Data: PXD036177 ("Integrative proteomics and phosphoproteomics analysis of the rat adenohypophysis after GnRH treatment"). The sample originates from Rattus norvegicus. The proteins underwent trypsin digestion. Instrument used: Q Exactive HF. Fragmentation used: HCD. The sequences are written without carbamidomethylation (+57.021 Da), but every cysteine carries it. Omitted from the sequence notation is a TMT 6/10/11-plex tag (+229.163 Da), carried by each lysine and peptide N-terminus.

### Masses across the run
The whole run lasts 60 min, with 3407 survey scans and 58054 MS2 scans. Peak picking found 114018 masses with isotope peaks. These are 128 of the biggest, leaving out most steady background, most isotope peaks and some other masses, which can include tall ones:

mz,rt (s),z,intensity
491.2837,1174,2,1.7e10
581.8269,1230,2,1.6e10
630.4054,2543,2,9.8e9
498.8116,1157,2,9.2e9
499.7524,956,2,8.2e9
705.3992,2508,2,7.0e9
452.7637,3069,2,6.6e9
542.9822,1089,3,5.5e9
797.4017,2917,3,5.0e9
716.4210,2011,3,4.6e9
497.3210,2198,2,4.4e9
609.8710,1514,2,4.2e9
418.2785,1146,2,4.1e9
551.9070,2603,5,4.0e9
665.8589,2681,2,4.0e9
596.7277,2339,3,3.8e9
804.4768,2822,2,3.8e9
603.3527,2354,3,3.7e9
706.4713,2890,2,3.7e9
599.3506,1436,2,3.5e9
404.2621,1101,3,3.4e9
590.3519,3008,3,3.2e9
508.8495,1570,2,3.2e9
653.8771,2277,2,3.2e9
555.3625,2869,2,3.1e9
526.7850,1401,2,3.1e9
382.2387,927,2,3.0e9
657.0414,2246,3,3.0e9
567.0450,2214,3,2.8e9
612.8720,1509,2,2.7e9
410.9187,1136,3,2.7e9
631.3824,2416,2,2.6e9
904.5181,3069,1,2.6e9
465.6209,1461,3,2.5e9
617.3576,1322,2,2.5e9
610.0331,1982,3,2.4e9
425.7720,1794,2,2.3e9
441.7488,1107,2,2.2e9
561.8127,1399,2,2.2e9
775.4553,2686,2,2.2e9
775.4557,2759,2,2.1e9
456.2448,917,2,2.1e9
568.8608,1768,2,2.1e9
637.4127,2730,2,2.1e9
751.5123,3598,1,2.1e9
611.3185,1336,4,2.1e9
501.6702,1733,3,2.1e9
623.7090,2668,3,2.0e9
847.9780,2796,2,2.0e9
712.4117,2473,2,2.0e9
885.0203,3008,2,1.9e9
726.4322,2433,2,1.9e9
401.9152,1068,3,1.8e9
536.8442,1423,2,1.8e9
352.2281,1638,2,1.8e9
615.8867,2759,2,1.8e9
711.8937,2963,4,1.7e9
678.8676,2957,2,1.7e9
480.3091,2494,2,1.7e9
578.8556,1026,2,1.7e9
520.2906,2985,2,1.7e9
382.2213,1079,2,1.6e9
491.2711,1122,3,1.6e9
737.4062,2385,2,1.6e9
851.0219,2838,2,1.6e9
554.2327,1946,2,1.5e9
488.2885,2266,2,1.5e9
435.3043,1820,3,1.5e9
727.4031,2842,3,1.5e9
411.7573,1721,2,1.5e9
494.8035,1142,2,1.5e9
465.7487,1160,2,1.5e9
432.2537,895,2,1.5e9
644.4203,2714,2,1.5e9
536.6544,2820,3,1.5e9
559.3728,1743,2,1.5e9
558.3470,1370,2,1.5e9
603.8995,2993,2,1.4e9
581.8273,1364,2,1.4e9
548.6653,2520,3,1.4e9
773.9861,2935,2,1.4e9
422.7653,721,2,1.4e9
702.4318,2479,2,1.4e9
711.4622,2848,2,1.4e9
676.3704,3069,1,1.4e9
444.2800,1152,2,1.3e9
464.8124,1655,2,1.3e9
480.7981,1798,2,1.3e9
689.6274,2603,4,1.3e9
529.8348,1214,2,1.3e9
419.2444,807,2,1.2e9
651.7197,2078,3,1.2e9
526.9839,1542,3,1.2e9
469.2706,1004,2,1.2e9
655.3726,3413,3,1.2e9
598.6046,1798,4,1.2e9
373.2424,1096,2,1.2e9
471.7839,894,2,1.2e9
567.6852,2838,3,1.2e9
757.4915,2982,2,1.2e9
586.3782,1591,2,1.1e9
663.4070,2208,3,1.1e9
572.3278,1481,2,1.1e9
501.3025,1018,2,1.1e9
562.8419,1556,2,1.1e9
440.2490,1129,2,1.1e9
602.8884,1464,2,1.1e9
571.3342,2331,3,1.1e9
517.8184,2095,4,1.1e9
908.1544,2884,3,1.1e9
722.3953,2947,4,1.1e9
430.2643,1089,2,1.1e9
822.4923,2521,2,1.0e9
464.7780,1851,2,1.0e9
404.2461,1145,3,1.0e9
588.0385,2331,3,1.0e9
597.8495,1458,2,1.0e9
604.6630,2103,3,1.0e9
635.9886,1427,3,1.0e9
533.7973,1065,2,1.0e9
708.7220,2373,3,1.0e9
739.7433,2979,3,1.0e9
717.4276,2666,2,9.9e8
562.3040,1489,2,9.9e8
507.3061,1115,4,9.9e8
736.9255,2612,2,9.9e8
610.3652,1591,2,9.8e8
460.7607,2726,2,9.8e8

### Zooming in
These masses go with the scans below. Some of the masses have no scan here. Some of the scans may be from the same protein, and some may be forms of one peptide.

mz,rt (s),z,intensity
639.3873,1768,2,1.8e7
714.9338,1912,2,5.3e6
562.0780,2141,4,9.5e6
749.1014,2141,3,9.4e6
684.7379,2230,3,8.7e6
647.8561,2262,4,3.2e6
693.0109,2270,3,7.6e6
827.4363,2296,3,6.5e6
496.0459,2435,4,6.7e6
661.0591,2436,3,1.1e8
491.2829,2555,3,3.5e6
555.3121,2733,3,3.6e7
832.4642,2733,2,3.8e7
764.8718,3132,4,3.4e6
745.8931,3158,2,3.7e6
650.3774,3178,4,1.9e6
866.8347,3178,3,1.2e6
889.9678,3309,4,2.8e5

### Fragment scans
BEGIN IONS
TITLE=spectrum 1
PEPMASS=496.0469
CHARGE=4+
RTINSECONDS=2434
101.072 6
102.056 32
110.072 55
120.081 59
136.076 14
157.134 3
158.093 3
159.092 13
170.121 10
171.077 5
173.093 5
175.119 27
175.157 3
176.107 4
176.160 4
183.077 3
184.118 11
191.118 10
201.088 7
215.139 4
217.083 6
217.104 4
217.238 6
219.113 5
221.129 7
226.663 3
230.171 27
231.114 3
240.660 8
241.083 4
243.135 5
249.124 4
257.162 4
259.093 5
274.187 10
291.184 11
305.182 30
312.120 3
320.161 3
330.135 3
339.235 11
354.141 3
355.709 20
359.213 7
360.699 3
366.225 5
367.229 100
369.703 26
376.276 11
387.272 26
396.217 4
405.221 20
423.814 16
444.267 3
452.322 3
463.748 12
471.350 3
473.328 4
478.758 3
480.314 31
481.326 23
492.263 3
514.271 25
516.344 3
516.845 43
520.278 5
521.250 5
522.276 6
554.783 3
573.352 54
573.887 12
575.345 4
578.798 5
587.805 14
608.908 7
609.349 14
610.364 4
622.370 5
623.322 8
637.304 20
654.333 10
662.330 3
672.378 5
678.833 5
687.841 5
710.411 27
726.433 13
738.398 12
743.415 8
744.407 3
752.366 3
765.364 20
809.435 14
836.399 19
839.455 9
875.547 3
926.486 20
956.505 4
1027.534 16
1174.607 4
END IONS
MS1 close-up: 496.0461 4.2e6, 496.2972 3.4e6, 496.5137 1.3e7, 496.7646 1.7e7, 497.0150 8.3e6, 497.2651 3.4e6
Peak assignments: 516.845 y5²⁺, 102.056 imm(E), 230.171 intact tag, 481.326 y4²⁺, 637.304 b3, 765.364 b4, 836.399 b5, 423.814 y3²⁺, 136.076 imm(Y), 376.276 y1, 608.908 y7²⁺, 359.213 b1, 522.276 b2, 101.072 imm(Q)
Top hit: EYDQALADLKK
Conf.: 99%
Likely co-fragmented peptide: HLEEAFTSEHWLVR [z=4] - 175.119 y1, 274.187 y2, 387.272 y3, 480.314 b2, 573.352 y4, 710.411 y5, 738.398 b4, 809.435 b5, 839.455 y6, 926.486 y7, 956.505 b6, 1027.534 y8, 1174.607 y9

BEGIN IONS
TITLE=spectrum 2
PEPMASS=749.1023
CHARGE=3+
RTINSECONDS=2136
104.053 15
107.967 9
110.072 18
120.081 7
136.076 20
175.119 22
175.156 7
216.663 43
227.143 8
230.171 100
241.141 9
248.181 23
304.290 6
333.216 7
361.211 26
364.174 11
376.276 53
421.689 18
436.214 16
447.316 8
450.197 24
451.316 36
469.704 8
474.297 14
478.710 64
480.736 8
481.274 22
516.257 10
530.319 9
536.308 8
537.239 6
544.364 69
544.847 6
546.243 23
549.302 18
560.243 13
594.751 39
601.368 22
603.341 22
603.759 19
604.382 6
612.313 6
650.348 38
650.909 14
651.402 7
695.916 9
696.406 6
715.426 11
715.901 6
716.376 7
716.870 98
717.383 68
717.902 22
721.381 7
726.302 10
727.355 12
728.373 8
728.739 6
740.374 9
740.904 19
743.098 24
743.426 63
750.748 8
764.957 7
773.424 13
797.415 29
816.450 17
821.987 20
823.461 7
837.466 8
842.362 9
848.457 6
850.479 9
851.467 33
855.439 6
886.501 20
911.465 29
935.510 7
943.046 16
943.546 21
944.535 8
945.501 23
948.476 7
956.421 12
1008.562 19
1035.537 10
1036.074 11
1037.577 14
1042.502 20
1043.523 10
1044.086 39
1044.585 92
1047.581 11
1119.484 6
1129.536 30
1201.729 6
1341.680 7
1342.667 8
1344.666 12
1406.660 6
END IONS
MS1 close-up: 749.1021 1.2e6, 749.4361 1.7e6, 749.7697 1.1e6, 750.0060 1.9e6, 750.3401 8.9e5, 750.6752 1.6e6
Peak assignments: 230.171 intact tag, 544.364 y3, 717.383 b4, 743.426 precursor-NH3³⁺, 376.276 y1, 451.316 y4²⁺, 851.467 b11²⁺, 361.211 b1, 743.098 precursor-H2O³⁺, 945.501 b6, 601.368 y7²⁺, 603.341 b3, 943.546 y13²⁺ 13C, 821.987 y11²⁺, 886.501 y12²⁺, 816.450 b5, 943.046 y13²⁺, 104.053 imm(M), 650.909 y8²⁺, 474.297 b2, 1344.666 b10, 715.426 y9²⁺, 447.316 y2, 333.216 a1, 935.510 b13²⁺, 764.957 y10²⁺, 1201.729 y7
Top hit: MLENVEVNGEKPAK
Conf.: 99%

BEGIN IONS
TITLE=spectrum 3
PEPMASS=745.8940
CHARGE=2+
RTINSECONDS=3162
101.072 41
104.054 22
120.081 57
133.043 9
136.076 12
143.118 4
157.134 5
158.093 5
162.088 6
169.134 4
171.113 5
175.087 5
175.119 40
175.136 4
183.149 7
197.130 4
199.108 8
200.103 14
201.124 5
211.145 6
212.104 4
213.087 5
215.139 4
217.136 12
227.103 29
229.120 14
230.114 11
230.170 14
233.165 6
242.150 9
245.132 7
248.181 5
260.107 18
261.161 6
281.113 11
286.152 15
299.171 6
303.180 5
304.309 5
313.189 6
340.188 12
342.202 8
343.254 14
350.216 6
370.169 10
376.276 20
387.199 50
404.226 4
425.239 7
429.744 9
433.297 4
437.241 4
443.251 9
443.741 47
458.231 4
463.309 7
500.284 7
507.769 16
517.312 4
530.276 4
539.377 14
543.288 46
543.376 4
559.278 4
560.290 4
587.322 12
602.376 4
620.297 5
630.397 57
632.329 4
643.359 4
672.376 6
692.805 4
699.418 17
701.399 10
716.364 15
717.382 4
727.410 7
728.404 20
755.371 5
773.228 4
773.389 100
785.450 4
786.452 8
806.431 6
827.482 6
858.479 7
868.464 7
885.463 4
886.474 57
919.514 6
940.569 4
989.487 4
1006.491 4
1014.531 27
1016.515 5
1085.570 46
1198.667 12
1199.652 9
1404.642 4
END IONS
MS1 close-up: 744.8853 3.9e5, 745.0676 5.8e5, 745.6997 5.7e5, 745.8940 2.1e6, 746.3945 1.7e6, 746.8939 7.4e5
Peak assignments: none made
Top hit: no peptide assigned

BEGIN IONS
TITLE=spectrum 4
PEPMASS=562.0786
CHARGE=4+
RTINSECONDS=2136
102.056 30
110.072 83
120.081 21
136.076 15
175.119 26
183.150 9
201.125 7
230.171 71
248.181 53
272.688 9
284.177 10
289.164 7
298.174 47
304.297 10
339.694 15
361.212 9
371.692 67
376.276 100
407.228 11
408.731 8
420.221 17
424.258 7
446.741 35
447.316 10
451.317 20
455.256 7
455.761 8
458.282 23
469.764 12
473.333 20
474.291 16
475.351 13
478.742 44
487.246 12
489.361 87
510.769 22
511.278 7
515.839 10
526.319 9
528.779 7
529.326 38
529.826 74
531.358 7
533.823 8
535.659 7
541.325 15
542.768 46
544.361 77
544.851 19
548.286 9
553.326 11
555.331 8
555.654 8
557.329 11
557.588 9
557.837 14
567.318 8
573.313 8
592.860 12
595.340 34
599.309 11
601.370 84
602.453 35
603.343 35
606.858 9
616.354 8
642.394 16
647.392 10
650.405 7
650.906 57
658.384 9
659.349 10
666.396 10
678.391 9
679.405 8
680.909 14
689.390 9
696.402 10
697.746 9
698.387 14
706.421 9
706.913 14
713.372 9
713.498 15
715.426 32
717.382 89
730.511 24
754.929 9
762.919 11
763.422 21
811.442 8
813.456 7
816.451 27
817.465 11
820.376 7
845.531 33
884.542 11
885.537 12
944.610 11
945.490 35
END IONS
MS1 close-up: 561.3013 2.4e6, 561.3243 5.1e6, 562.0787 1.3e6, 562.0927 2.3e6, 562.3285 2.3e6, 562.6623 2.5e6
Same neutral mass as scan 2, in a different charge state and at about the same time. Shared peaks include that scan's b6, y1, y2, y3, y4²⁺, y7²⁺, y8²⁺ and y9²⁺.
Peak assignments: 376.276 y1, 717.382 b4, 601.370 y7²⁺, 544.361 y3, 230.171 intact tag, 650.906 y8²⁺, 945.490 b6, 603.343 b3, 715.426 y9²⁺, 102.056 imm(E), 816.451 b5, 451.317 y4²⁺, 474.291 b2, 642.394 y8-NH3²⁺, 706.913 y9-NH3²⁺, 592.860 y7-NH3²⁺, 447.316 y2, 515.839 y5²⁺, 361.212 b1, 272.688 y3²⁺, 689.390 a4, 706.421 y9-H2O²⁺
Top hit: MLENVEVNGEKPAK
Conf.: 99%

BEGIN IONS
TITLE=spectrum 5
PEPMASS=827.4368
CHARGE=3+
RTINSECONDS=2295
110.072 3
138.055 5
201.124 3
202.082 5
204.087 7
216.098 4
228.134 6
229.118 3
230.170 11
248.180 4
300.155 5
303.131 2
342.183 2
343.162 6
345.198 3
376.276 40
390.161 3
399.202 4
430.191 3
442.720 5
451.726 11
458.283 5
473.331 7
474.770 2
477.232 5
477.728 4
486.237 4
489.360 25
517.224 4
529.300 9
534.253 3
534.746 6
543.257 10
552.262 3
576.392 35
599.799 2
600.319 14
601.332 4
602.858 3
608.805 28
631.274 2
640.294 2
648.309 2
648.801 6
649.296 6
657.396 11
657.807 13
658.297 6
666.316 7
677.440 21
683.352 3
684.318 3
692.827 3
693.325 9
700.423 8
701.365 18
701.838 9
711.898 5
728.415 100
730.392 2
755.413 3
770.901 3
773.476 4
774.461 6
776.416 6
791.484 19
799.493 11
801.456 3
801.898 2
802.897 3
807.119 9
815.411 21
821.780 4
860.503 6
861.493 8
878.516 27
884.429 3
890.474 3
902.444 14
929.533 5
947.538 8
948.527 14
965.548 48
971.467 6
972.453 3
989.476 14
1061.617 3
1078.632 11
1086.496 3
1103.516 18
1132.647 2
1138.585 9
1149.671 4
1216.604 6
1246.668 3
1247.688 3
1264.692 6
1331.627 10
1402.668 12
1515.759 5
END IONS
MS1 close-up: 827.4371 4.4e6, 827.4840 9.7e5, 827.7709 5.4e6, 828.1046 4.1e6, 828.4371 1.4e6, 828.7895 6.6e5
Peak assignments: 965.548 y7, 376.276 y1, 576.392 y3, 878.516 y6, 489.360 y2, 815.411 b6, 677.440 y4, 791.484 y5, 1103.516 b9, 701.365 b5, 902.444 b7, 600.319 b4, 989.476 b8, 948.527 y7-NH3, 1402.668 b12, 230.170 intact tag, 1078.632 y8, 1331.627 b11, 947.538 y7-H2O, 861.493 y6-NH3, 774.461 y5-NH3, 1216.604 b10, 971.467 b8-H2O, 1264.692 y10, 343.162 internal NLD, 860.503 y6-H2O, 228.134 internal NL, 300.155 internal LDA, 1515.759 b13, 202.082 internal NS, 1149.671 y9, 216.098 internal TN, 773.476 y5-H2O, 430.191 internal SNLD, 884.429 b7-H2O, 972.453 b8-NH3, 1086.496 b9-NH3, 390.161 internal TNSS, 201.124 internal LS, 683.352 b5-H2O, 890.474 y15²⁺, 229.118 internal LD, 1132.647 y9-NH3, 303.131 internal TNS
Top hit: PSDATNSSNLDALSSNTSLK
Conf.: 99%

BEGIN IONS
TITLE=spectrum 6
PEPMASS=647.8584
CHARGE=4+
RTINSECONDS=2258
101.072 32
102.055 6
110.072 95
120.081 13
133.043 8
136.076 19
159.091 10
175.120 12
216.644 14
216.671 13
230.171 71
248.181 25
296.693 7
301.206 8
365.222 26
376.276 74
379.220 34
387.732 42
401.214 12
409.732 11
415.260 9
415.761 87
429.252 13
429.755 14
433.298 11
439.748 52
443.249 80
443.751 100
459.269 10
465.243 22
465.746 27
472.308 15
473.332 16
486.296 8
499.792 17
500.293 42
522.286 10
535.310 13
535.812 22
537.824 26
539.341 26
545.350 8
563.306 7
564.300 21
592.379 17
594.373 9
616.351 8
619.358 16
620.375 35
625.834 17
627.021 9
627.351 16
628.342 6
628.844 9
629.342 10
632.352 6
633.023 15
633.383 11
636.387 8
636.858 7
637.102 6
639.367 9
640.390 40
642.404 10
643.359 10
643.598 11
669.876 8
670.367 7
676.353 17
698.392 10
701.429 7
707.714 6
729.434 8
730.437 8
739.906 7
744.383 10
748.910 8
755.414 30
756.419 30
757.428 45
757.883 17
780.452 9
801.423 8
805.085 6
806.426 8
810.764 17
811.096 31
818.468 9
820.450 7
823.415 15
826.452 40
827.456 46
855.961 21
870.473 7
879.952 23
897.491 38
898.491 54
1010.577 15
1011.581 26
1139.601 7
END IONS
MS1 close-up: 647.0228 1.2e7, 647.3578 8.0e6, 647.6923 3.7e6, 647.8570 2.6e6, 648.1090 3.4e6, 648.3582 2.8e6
Peak assignments: 415.761 b4²⁺, 376.276 y1, 230.171 intact tag, 439.748 y4²⁺, 537.824 b6²⁺, 879.952 y12²⁺, 855.961 b12²⁺, 136.076 imm(Y), 757.883 y10²⁺, 676.353 y9²⁺, 625.834 y8²⁺, 619.358 b7²⁺, 472.308 b5²⁺, 823.415 y11²⁺, 643.598 precursor-NH3⁴⁺, 643.359 precursor-H2O⁴⁺, 698.392 b9²⁺, 159.091 imm(W), 669.876 b8²⁺, 748.910 b10²⁺, 133.043 imm(C(cam)), 739.906 b10-H2O²⁺, 701.429 y3-NH3
Top hit: KGADIMYTGTVDCWRK
Conf.: 99%

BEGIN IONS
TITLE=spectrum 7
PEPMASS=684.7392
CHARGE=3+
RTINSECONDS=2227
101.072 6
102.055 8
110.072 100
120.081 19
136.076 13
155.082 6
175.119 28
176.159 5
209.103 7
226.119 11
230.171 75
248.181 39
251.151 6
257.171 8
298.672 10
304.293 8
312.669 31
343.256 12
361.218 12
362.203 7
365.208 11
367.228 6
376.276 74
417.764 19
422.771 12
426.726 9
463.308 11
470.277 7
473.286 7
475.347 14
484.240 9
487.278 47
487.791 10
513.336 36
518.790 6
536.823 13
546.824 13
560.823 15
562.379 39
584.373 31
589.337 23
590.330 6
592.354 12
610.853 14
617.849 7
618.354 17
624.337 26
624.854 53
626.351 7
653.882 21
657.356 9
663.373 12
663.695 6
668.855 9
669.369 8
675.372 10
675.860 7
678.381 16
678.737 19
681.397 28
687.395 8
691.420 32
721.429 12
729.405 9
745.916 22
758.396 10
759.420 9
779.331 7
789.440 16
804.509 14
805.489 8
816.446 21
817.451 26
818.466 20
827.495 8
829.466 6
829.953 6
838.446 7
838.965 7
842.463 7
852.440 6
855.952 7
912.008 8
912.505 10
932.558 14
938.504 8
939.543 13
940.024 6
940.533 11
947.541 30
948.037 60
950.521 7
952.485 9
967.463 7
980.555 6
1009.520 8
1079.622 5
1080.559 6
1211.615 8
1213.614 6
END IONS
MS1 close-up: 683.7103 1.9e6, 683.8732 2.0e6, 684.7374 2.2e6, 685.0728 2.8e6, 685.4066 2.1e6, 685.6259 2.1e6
Peak assignments: 230.171 intact tag, 376.276 y1, 624.854 b7²⁺, 562.379 y3, 691.420 y4, 681.397 b8²⁺, 589.337 b6²⁺, 745.916 b9²⁺, 678.737 precursor-H2O³⁺, 120.081 imm(F), 789.440 b10²⁺, 560.823 b5²⁺, 804.509 y5, 475.347 y2, 932.558 y7, 422.771 b3²⁺, 827.495 b3-NH3, 102.055 imm(E), 669.369 y10²⁺, 838.965 b11²⁺, 829.953 b11-H2O²⁺, 101.072 imm(Q), 1079.622 y8
Top hit: KQEEFGALESVK
Conf.: 99%

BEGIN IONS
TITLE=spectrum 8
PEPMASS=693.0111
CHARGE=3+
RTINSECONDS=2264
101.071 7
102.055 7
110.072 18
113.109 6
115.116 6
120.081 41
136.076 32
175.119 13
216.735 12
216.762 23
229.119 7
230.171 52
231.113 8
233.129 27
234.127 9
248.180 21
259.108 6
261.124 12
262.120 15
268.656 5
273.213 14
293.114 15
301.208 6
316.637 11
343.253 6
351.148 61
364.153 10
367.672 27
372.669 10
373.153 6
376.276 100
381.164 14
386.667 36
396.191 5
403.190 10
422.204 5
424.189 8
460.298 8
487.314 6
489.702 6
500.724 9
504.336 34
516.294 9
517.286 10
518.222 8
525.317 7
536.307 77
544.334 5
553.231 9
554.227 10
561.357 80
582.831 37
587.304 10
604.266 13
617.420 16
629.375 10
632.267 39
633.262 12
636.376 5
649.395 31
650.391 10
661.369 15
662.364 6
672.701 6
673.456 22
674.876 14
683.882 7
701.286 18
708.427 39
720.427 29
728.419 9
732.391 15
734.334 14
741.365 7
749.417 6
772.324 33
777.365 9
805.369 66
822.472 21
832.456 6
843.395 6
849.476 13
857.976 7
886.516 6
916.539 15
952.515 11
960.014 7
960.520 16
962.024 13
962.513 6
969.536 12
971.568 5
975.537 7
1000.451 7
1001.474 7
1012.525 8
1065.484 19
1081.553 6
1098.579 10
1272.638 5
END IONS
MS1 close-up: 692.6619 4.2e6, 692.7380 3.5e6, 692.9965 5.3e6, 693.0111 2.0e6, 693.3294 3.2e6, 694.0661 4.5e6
Peak assignments: 376.276 y1, 536.307 y2, 805.369 b5, 230.171 intact tag, 136.076 imm(Y), 649.395 y3, 720.427 y4, 1065.484 b7, 734.334 b4, 849.476 y5, 587.304 b3, 364.153 internal YEA, 553.231 internal PYYE, 1012.525 y6, 424.189 internal PYY, 102.055 imm(E), 832.456 y5-NH3, 268.656 y2²⁺, 1272.638 y8
Top hit: ENNM(+15.99)APYYEALCK
Conf.: 99%

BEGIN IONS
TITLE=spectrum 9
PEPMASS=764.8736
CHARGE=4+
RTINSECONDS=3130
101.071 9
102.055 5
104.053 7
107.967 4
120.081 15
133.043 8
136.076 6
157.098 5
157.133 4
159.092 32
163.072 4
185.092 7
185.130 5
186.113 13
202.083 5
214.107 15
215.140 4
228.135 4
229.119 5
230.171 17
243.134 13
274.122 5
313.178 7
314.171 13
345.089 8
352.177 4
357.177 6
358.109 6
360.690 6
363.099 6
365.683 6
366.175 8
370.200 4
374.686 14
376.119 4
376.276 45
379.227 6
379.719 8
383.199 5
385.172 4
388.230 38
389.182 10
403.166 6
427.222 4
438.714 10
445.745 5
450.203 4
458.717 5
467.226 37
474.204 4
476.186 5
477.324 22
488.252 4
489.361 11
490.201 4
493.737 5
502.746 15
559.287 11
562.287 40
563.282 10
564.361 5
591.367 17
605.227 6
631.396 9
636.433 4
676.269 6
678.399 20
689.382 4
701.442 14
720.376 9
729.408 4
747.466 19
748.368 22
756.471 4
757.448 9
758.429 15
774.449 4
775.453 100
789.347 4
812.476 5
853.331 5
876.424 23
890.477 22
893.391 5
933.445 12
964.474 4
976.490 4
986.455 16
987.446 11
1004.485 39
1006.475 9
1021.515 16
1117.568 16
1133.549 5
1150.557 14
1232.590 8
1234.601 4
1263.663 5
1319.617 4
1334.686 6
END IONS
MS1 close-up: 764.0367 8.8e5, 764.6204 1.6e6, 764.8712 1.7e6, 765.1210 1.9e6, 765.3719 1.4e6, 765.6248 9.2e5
Peak assignments: 775.453 y5, 376.276 y1, 562.287 b3, 1004.485 b7, 388.230 y5²⁺, 159.092 imm(W), 876.424 b5, 477.324 y2, 748.368 b4, 890.477 y6, 678.399 y4, 230.171 intact tag, 591.367 y3, 1117.568 b8, 1021.515 y7, 502.746 y7-NH3²⁺, 758.429 y5-NH3, 1150.557 y8, 314.171 internal LEA, 243.134 internal LE, 933.445 b6, 987.446 b7-NH3, 101.071 imm(Q), 720.376 a4, 757.448 y5-H2O, 345.089 internal DSC-H2O, 1232.590 b9, 379.719 y5-NH3²⁺, 133.043 imm(C(cam)), 185.092 internal PS, 104.053 imm(M), 379.227 y5-H2O²⁺, 1334.686 y10, 358.109 internal EMD-H2O, 363.099 internal DSC, 403.166 internal CLE, 357.177 internal GAID, 102.055 imm(E), 157.098 internal PS-CO, 185.130 internal AI, 202.083 internal SN, 274.122 internal CL, 445.745 y6²⁺, 229.119 internal ID, 1133.549 y8-NH3, 376.119 internal EMD, 976.490 a7, 215.140 internal LE-CO, 1319.617 b10, 157.133 internal AI-CO, 474.204 internal CLEA
Top hit: MSNWQGAIDSCLEALEMDPSNTK via the M+1 peak
Conf.: 99%

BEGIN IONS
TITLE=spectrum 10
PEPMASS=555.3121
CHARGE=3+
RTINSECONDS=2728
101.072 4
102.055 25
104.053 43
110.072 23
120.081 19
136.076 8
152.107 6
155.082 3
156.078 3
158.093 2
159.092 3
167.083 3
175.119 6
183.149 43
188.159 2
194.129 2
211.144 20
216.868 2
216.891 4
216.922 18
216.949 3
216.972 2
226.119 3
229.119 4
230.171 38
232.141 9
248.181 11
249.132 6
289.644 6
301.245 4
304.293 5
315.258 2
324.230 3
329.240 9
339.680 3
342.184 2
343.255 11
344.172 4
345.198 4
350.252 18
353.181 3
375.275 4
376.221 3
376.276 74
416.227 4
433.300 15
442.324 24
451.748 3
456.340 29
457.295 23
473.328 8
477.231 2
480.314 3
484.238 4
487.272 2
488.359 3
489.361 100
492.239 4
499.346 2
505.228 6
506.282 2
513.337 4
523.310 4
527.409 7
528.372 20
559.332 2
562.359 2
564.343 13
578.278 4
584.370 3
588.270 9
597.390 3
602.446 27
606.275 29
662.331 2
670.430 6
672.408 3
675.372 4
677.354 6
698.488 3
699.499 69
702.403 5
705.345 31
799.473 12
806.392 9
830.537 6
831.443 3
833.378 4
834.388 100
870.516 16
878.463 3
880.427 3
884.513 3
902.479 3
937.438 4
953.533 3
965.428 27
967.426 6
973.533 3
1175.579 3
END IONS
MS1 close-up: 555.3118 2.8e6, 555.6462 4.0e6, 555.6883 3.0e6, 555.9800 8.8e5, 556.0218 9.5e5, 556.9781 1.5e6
Peak assignments: 489.361 y2, 834.388 b5, 376.276 y1, 699.499 y4, 183.149 internal PI-CO, 104.053 imm(M), 230.171 intact tag, 705.345 b4, 606.275 b3, 602.446 y3, 965.428 b6, 102.055 imm(E), 211.144 internal PI, 350.252 y4²⁺, 806.392 a5, 588.270 b3-H2O, 677.354 a4, 505.228 b2, 830.537 y5, 937.438 a6, 345.198 b1, 229.119 internal VE, 578.278 a3, 324.230 internal PIL, 477.231 a2, 342.184 internal MPI
Top hit: DCTVEMPILK
Conf.: 99%

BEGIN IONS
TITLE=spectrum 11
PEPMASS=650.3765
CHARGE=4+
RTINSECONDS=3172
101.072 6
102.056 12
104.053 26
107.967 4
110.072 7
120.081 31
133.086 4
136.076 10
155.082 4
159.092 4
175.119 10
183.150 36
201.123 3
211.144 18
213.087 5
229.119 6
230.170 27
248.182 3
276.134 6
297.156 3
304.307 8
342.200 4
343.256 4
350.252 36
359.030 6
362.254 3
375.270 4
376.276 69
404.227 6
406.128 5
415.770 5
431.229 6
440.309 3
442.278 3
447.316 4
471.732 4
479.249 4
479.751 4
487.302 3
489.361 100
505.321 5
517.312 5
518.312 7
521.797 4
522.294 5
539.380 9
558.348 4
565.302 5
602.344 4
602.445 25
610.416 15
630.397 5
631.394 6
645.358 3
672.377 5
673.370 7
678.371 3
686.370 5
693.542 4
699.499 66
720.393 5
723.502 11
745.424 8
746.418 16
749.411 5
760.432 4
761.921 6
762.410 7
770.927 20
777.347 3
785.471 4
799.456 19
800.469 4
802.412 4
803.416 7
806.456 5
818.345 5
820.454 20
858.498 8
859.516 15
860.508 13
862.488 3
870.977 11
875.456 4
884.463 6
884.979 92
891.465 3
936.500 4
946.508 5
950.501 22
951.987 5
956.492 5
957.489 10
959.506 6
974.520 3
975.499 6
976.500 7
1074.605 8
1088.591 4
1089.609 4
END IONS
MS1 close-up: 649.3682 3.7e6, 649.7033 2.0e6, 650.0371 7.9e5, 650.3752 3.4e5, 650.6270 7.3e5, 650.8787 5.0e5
Relative to scan 10, this peptide measures about 934.56 Da heavier. The peaks in common include that scan's y1, y2, y3, y4 and y4²⁺.
Peak assignments: 489.361 y2, 884.979 b14²⁺, 376.276 y1, 699.499 y4, 350.252 y4²⁺, 183.150 internal PI-CO, 230.170 intact tag, 104.053 imm(M), 602.445 y3, 950.501 b15²⁺, 770.927 b12²⁺, 820.454 b13²⁺, 211.144 internal PI, 610.416 b4, 102.056 imm(E), 723.502 b5, 539.380 b3, 762.410 b12-NH3²⁺, 761.921 b12-H2O²⁺, 229.119 internal LD, 415.770 y5²⁺, 720.393 b11²⁺, 342.200 internal LLD, 440.309 b2, 201.123 internal TV
Top hit: PLVALLDGRDCTVEMPILK
Conf.: 99%

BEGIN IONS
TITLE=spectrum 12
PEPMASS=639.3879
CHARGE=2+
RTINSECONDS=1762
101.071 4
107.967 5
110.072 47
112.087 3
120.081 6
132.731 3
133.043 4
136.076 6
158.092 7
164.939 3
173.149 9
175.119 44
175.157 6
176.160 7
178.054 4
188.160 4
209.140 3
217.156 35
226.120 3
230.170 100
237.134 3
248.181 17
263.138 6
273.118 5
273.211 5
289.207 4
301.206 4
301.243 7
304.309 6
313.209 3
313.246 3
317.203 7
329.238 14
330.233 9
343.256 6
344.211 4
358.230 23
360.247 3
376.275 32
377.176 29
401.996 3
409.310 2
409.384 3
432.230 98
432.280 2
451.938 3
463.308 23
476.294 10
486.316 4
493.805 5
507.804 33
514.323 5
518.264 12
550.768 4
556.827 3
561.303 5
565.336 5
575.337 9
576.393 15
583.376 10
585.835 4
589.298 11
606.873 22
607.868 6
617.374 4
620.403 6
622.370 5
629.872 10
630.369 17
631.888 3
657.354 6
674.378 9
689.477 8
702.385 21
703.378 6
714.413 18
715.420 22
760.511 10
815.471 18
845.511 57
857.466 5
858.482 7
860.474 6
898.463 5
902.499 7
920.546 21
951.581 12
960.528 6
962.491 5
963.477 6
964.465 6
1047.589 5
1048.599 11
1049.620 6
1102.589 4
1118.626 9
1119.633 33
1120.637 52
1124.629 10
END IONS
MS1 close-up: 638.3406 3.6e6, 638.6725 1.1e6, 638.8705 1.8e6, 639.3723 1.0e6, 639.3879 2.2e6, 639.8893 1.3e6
Peak assignments: 230.170 intact tag, 376.275 y1, 358.230 b1, 463.308 y2, 702.385 b4, 920.546 y6, 815.471 b5, 576.393 y3, 518.264 b2, 589.298 b3, 760.511 y5, 330.233 a1, 689.477 y4, 902.499 b6, 561.303 a3, 133.043 imm(C(cam)), 101.071 imm(Q)
Top hit: QCALISK
Conf.: 99%

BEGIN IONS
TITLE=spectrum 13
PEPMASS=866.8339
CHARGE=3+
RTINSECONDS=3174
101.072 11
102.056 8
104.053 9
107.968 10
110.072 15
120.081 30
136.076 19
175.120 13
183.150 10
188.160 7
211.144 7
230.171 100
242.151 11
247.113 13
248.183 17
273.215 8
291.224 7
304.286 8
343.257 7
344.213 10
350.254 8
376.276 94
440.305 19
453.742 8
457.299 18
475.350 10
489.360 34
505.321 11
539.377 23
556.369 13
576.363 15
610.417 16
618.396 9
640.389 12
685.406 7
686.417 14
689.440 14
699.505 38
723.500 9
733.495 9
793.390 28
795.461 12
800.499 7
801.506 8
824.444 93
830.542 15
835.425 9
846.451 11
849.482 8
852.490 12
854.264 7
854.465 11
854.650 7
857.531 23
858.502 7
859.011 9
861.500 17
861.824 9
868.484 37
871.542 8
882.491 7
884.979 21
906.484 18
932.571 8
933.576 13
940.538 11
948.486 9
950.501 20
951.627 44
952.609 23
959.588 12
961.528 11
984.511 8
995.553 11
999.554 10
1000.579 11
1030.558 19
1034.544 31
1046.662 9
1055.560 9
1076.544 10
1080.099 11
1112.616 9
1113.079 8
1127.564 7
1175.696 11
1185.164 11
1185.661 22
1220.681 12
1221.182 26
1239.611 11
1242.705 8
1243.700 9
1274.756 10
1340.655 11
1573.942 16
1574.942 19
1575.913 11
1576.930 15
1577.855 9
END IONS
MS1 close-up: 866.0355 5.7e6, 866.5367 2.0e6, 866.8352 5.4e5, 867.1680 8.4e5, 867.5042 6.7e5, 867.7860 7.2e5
The same neutral mass as scan 11, in a different charge state and at about the same time. Shared peaks include scan 11's b4, b5, b14²⁺, b15²⁺, y1, y2, y4 and y4²⁺.
Peak assignments: 230.171 intact tag, 376.276 y1, 824.444 y12²⁺, 699.505 y4, 489.360 y2, 539.377 b3, 884.979 b14²⁺, 950.501 b15²⁺, 1030.558 y16²⁺, 440.305 b2, 610.417 b4, 830.542 y5, 959.588 y6, 640.389 b10²⁺, 1080.099 y17²⁺, 1055.560 b17²⁺, 104.053 imm(M), 723.500 b5, 102.056 imm(E), 350.254 y4²⁺
Top hit: PLVALLDGRDCTVEMPILK
Conf.: 99%

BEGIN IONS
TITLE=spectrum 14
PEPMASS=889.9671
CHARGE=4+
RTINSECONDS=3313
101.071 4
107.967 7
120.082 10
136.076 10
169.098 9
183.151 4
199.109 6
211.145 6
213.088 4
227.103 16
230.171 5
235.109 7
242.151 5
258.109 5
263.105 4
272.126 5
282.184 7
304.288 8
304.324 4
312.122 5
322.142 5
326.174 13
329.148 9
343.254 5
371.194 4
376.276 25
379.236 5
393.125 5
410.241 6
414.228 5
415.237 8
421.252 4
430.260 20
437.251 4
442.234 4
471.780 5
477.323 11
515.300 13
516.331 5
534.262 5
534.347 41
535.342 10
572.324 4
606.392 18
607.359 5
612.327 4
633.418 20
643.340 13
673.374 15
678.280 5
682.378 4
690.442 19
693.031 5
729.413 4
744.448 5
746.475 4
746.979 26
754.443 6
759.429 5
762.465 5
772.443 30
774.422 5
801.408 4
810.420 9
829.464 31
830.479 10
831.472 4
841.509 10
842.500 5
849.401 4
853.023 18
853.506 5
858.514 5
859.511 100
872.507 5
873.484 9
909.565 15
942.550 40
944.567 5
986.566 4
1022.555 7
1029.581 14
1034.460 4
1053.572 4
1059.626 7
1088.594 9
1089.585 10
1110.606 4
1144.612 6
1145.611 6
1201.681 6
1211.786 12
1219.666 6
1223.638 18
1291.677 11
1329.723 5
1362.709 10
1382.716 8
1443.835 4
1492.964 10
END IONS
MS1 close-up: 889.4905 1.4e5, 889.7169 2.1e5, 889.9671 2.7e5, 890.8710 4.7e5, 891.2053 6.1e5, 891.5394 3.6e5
Peak assignments: 859.511 y6, 534.347 y3, 942.550 b8, 829.464 b7, 772.443 b6, 376.276 y1, 430.260 y6²⁺, 633.418 y4, 227.103 internal PE, 673.374 b5, 1029.581 b9, 326.174 internal PEV, 515.300 b3, 1291.677 b11, 477.323 y2, 1362.709 b12, 136.076 imm(Y), 841.509 y6-H2O, 120.082 imm(F), 329.148 internal AQE, 1382.716 y10, 1059.626 y8, 235.109 internal N(+0.98)F-CO, 754.443 b6-H2O, 1219.666 y9, 1145.611 b10 13C, 211.145 internal LP, 199.109 internal PE-CO, 1144.612 b10, 762.465 y5, 230.171 intact tag, 258.109 internal QE, 242.151 internal ALG, 516.331 y3-H2O, 744.448 y5-H2O, 272.126 internal GDV, 263.105 internal N(+0.98)F, 421.252 y6-H2O²⁺, 442.234 internal QEAL, 183.151 internal LP-CO, 572.324 b4, 371.194 internal EALG, 101.071 imm(Q)
Top hit: DGIGTVGISN(+0.98)FAQEALGDVVYCSLPEVGTK via the M+1 peak
Conf.: 90%

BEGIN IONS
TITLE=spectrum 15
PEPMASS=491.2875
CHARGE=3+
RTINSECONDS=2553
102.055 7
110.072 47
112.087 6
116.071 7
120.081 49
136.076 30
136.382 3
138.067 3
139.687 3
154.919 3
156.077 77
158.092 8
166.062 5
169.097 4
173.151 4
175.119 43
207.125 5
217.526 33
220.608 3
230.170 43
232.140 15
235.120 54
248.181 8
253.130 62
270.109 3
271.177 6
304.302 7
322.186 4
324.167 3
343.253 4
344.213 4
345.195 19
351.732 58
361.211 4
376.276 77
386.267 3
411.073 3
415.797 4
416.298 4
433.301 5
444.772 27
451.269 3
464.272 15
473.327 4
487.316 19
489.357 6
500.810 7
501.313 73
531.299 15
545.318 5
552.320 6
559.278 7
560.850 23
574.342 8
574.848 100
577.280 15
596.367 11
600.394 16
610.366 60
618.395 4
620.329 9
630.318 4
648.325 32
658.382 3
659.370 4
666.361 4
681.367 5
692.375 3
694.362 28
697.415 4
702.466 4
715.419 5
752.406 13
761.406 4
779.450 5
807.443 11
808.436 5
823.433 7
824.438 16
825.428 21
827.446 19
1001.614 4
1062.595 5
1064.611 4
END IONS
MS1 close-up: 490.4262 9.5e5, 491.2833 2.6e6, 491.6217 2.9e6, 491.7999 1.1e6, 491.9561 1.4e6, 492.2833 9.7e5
Peak assignments: 574.848 b5²⁺, 156.077 y1, 501.313 b4²⁺, 253.130 y2, 610.366 b6²⁺, 351.732 b2²⁺, 235.120 y2-H2O, 120.081 imm(F), 110.072 imm(H), 230.170 intact tag, 444.772 b3²⁺, 169.097 internal AP, 1001.614 b4, 138.067 y1-H2O, 324.167 y3
Top hit: KDWLFAPH
Conf.: 98%

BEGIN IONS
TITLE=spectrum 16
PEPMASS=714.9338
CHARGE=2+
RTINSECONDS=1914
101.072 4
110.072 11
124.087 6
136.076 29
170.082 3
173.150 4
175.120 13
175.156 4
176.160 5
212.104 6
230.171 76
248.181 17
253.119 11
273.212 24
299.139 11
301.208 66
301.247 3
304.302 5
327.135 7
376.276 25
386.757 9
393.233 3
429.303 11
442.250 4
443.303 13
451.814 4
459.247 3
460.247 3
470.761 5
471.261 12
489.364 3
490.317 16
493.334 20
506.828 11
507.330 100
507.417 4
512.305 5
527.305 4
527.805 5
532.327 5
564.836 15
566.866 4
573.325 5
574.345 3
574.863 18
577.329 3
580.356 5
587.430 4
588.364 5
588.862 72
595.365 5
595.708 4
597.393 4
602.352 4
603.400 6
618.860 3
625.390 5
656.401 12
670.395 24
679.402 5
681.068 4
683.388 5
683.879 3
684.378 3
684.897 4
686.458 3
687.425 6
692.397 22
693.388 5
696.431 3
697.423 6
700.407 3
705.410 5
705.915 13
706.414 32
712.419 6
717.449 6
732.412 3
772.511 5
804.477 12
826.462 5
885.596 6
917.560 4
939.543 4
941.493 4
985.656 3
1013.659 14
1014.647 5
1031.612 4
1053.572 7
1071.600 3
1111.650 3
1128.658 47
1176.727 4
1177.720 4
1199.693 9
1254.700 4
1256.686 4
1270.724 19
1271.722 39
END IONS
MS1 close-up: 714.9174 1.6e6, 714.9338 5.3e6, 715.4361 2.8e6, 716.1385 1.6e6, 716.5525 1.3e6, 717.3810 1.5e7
Peak assignments: 230.171 intact tag, 301.208 b1, 1128.658 y8, 706.414 precursor-NH3²⁺, 376.276 y1, 273.212 a1, 490.317 y2, 564.836 y8²⁺, 705.915 precursor-H2O²⁺, 804.477 y5, 1053.572 b8, 717.449 y4, 603.400 y3, 712.419 b5, 625.390 b4, 826.462 b6, 512.305 b3, 597.393 a4, 917.560 y6, 1031.612 y7, 939.543 b7, 1111.650 y8-NH3, 700.407 y4-NH3
Top hit: APNLSNINK
Conf.: 99%

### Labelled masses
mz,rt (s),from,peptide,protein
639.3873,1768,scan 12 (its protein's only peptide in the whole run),QCALISK,Rrm1 (rests on one peptide)
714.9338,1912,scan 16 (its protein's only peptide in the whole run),APNLSNINK,Lig4 (rests on one peptide)
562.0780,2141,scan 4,MLENVEVNGEKPAK,Ppid
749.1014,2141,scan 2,MLENVEVNGEKPAK,Ppid
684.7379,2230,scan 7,KQEEFGALESVK,Gcsh
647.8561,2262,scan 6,KGADIMYTGTVDCWRK,Slc25a4
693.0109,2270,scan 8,ENNM(+15.99)APYYEALCK,Psmd6
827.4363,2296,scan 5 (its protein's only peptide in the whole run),PSDATNSSNLDALSSNTSLK,Mmgt1 (rests on one peptide)
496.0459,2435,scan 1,EYDQALADLKK,Ppid
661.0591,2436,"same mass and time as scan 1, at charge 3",EYDQALADLKK,Ppid
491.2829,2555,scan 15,KDWLFAPH,Psmd6
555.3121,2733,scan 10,DCTVEMPILK,Ctbp1 (or a close relative)
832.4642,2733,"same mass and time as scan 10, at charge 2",DCTVEMPILK,Ctbp1 (or a close relative)
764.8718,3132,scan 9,MSNWQGAIDSCLEALEMDPSNTK via the M+1 peak,Ppid
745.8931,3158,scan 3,unknown,-
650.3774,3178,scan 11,PLVALLDGRDCTVEMPILK,Ctbp1 (or a close relative)
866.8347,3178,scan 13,PLVALLDGRDCTVEMPILK,Ctbp1 (or a close relative)
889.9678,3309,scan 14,DGIGTVGISN(+0.98)FAQEALGDVVYCSLPEVGTK via the M+1 peak,Gcsh

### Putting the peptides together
- Scans 1, 2, 4 and 9: 3 peptides of Peptidyl-prolyl cis-trans isomerase D (Ppid, Q6DGG0). These scans cover residues 161-174, 286-308 and 322-332 of its 370 residues.
- Scans 7 and 14: 2 peptides of Glycine cleavage system H protein, mitochondrial (Gcsh, Q5I0P2). These scans cover residues 61-90 and 93-104 of its 170 residues.
- Scans 8 and 15: 2 peptides of 26S proteasome non-ATPase regulatory subunit 6 (Psmd6, Q6PCT9). These scans cover residues 47-59 and 284-291 of its 389 residues.
- Scans 10, 11 and 13: 2 peptides of C-terminal-binding protein 1 (Ctbp1, Q9Z2F5). These scans cover residues 17-35 of its 430 residues. Each could also come from a close relative.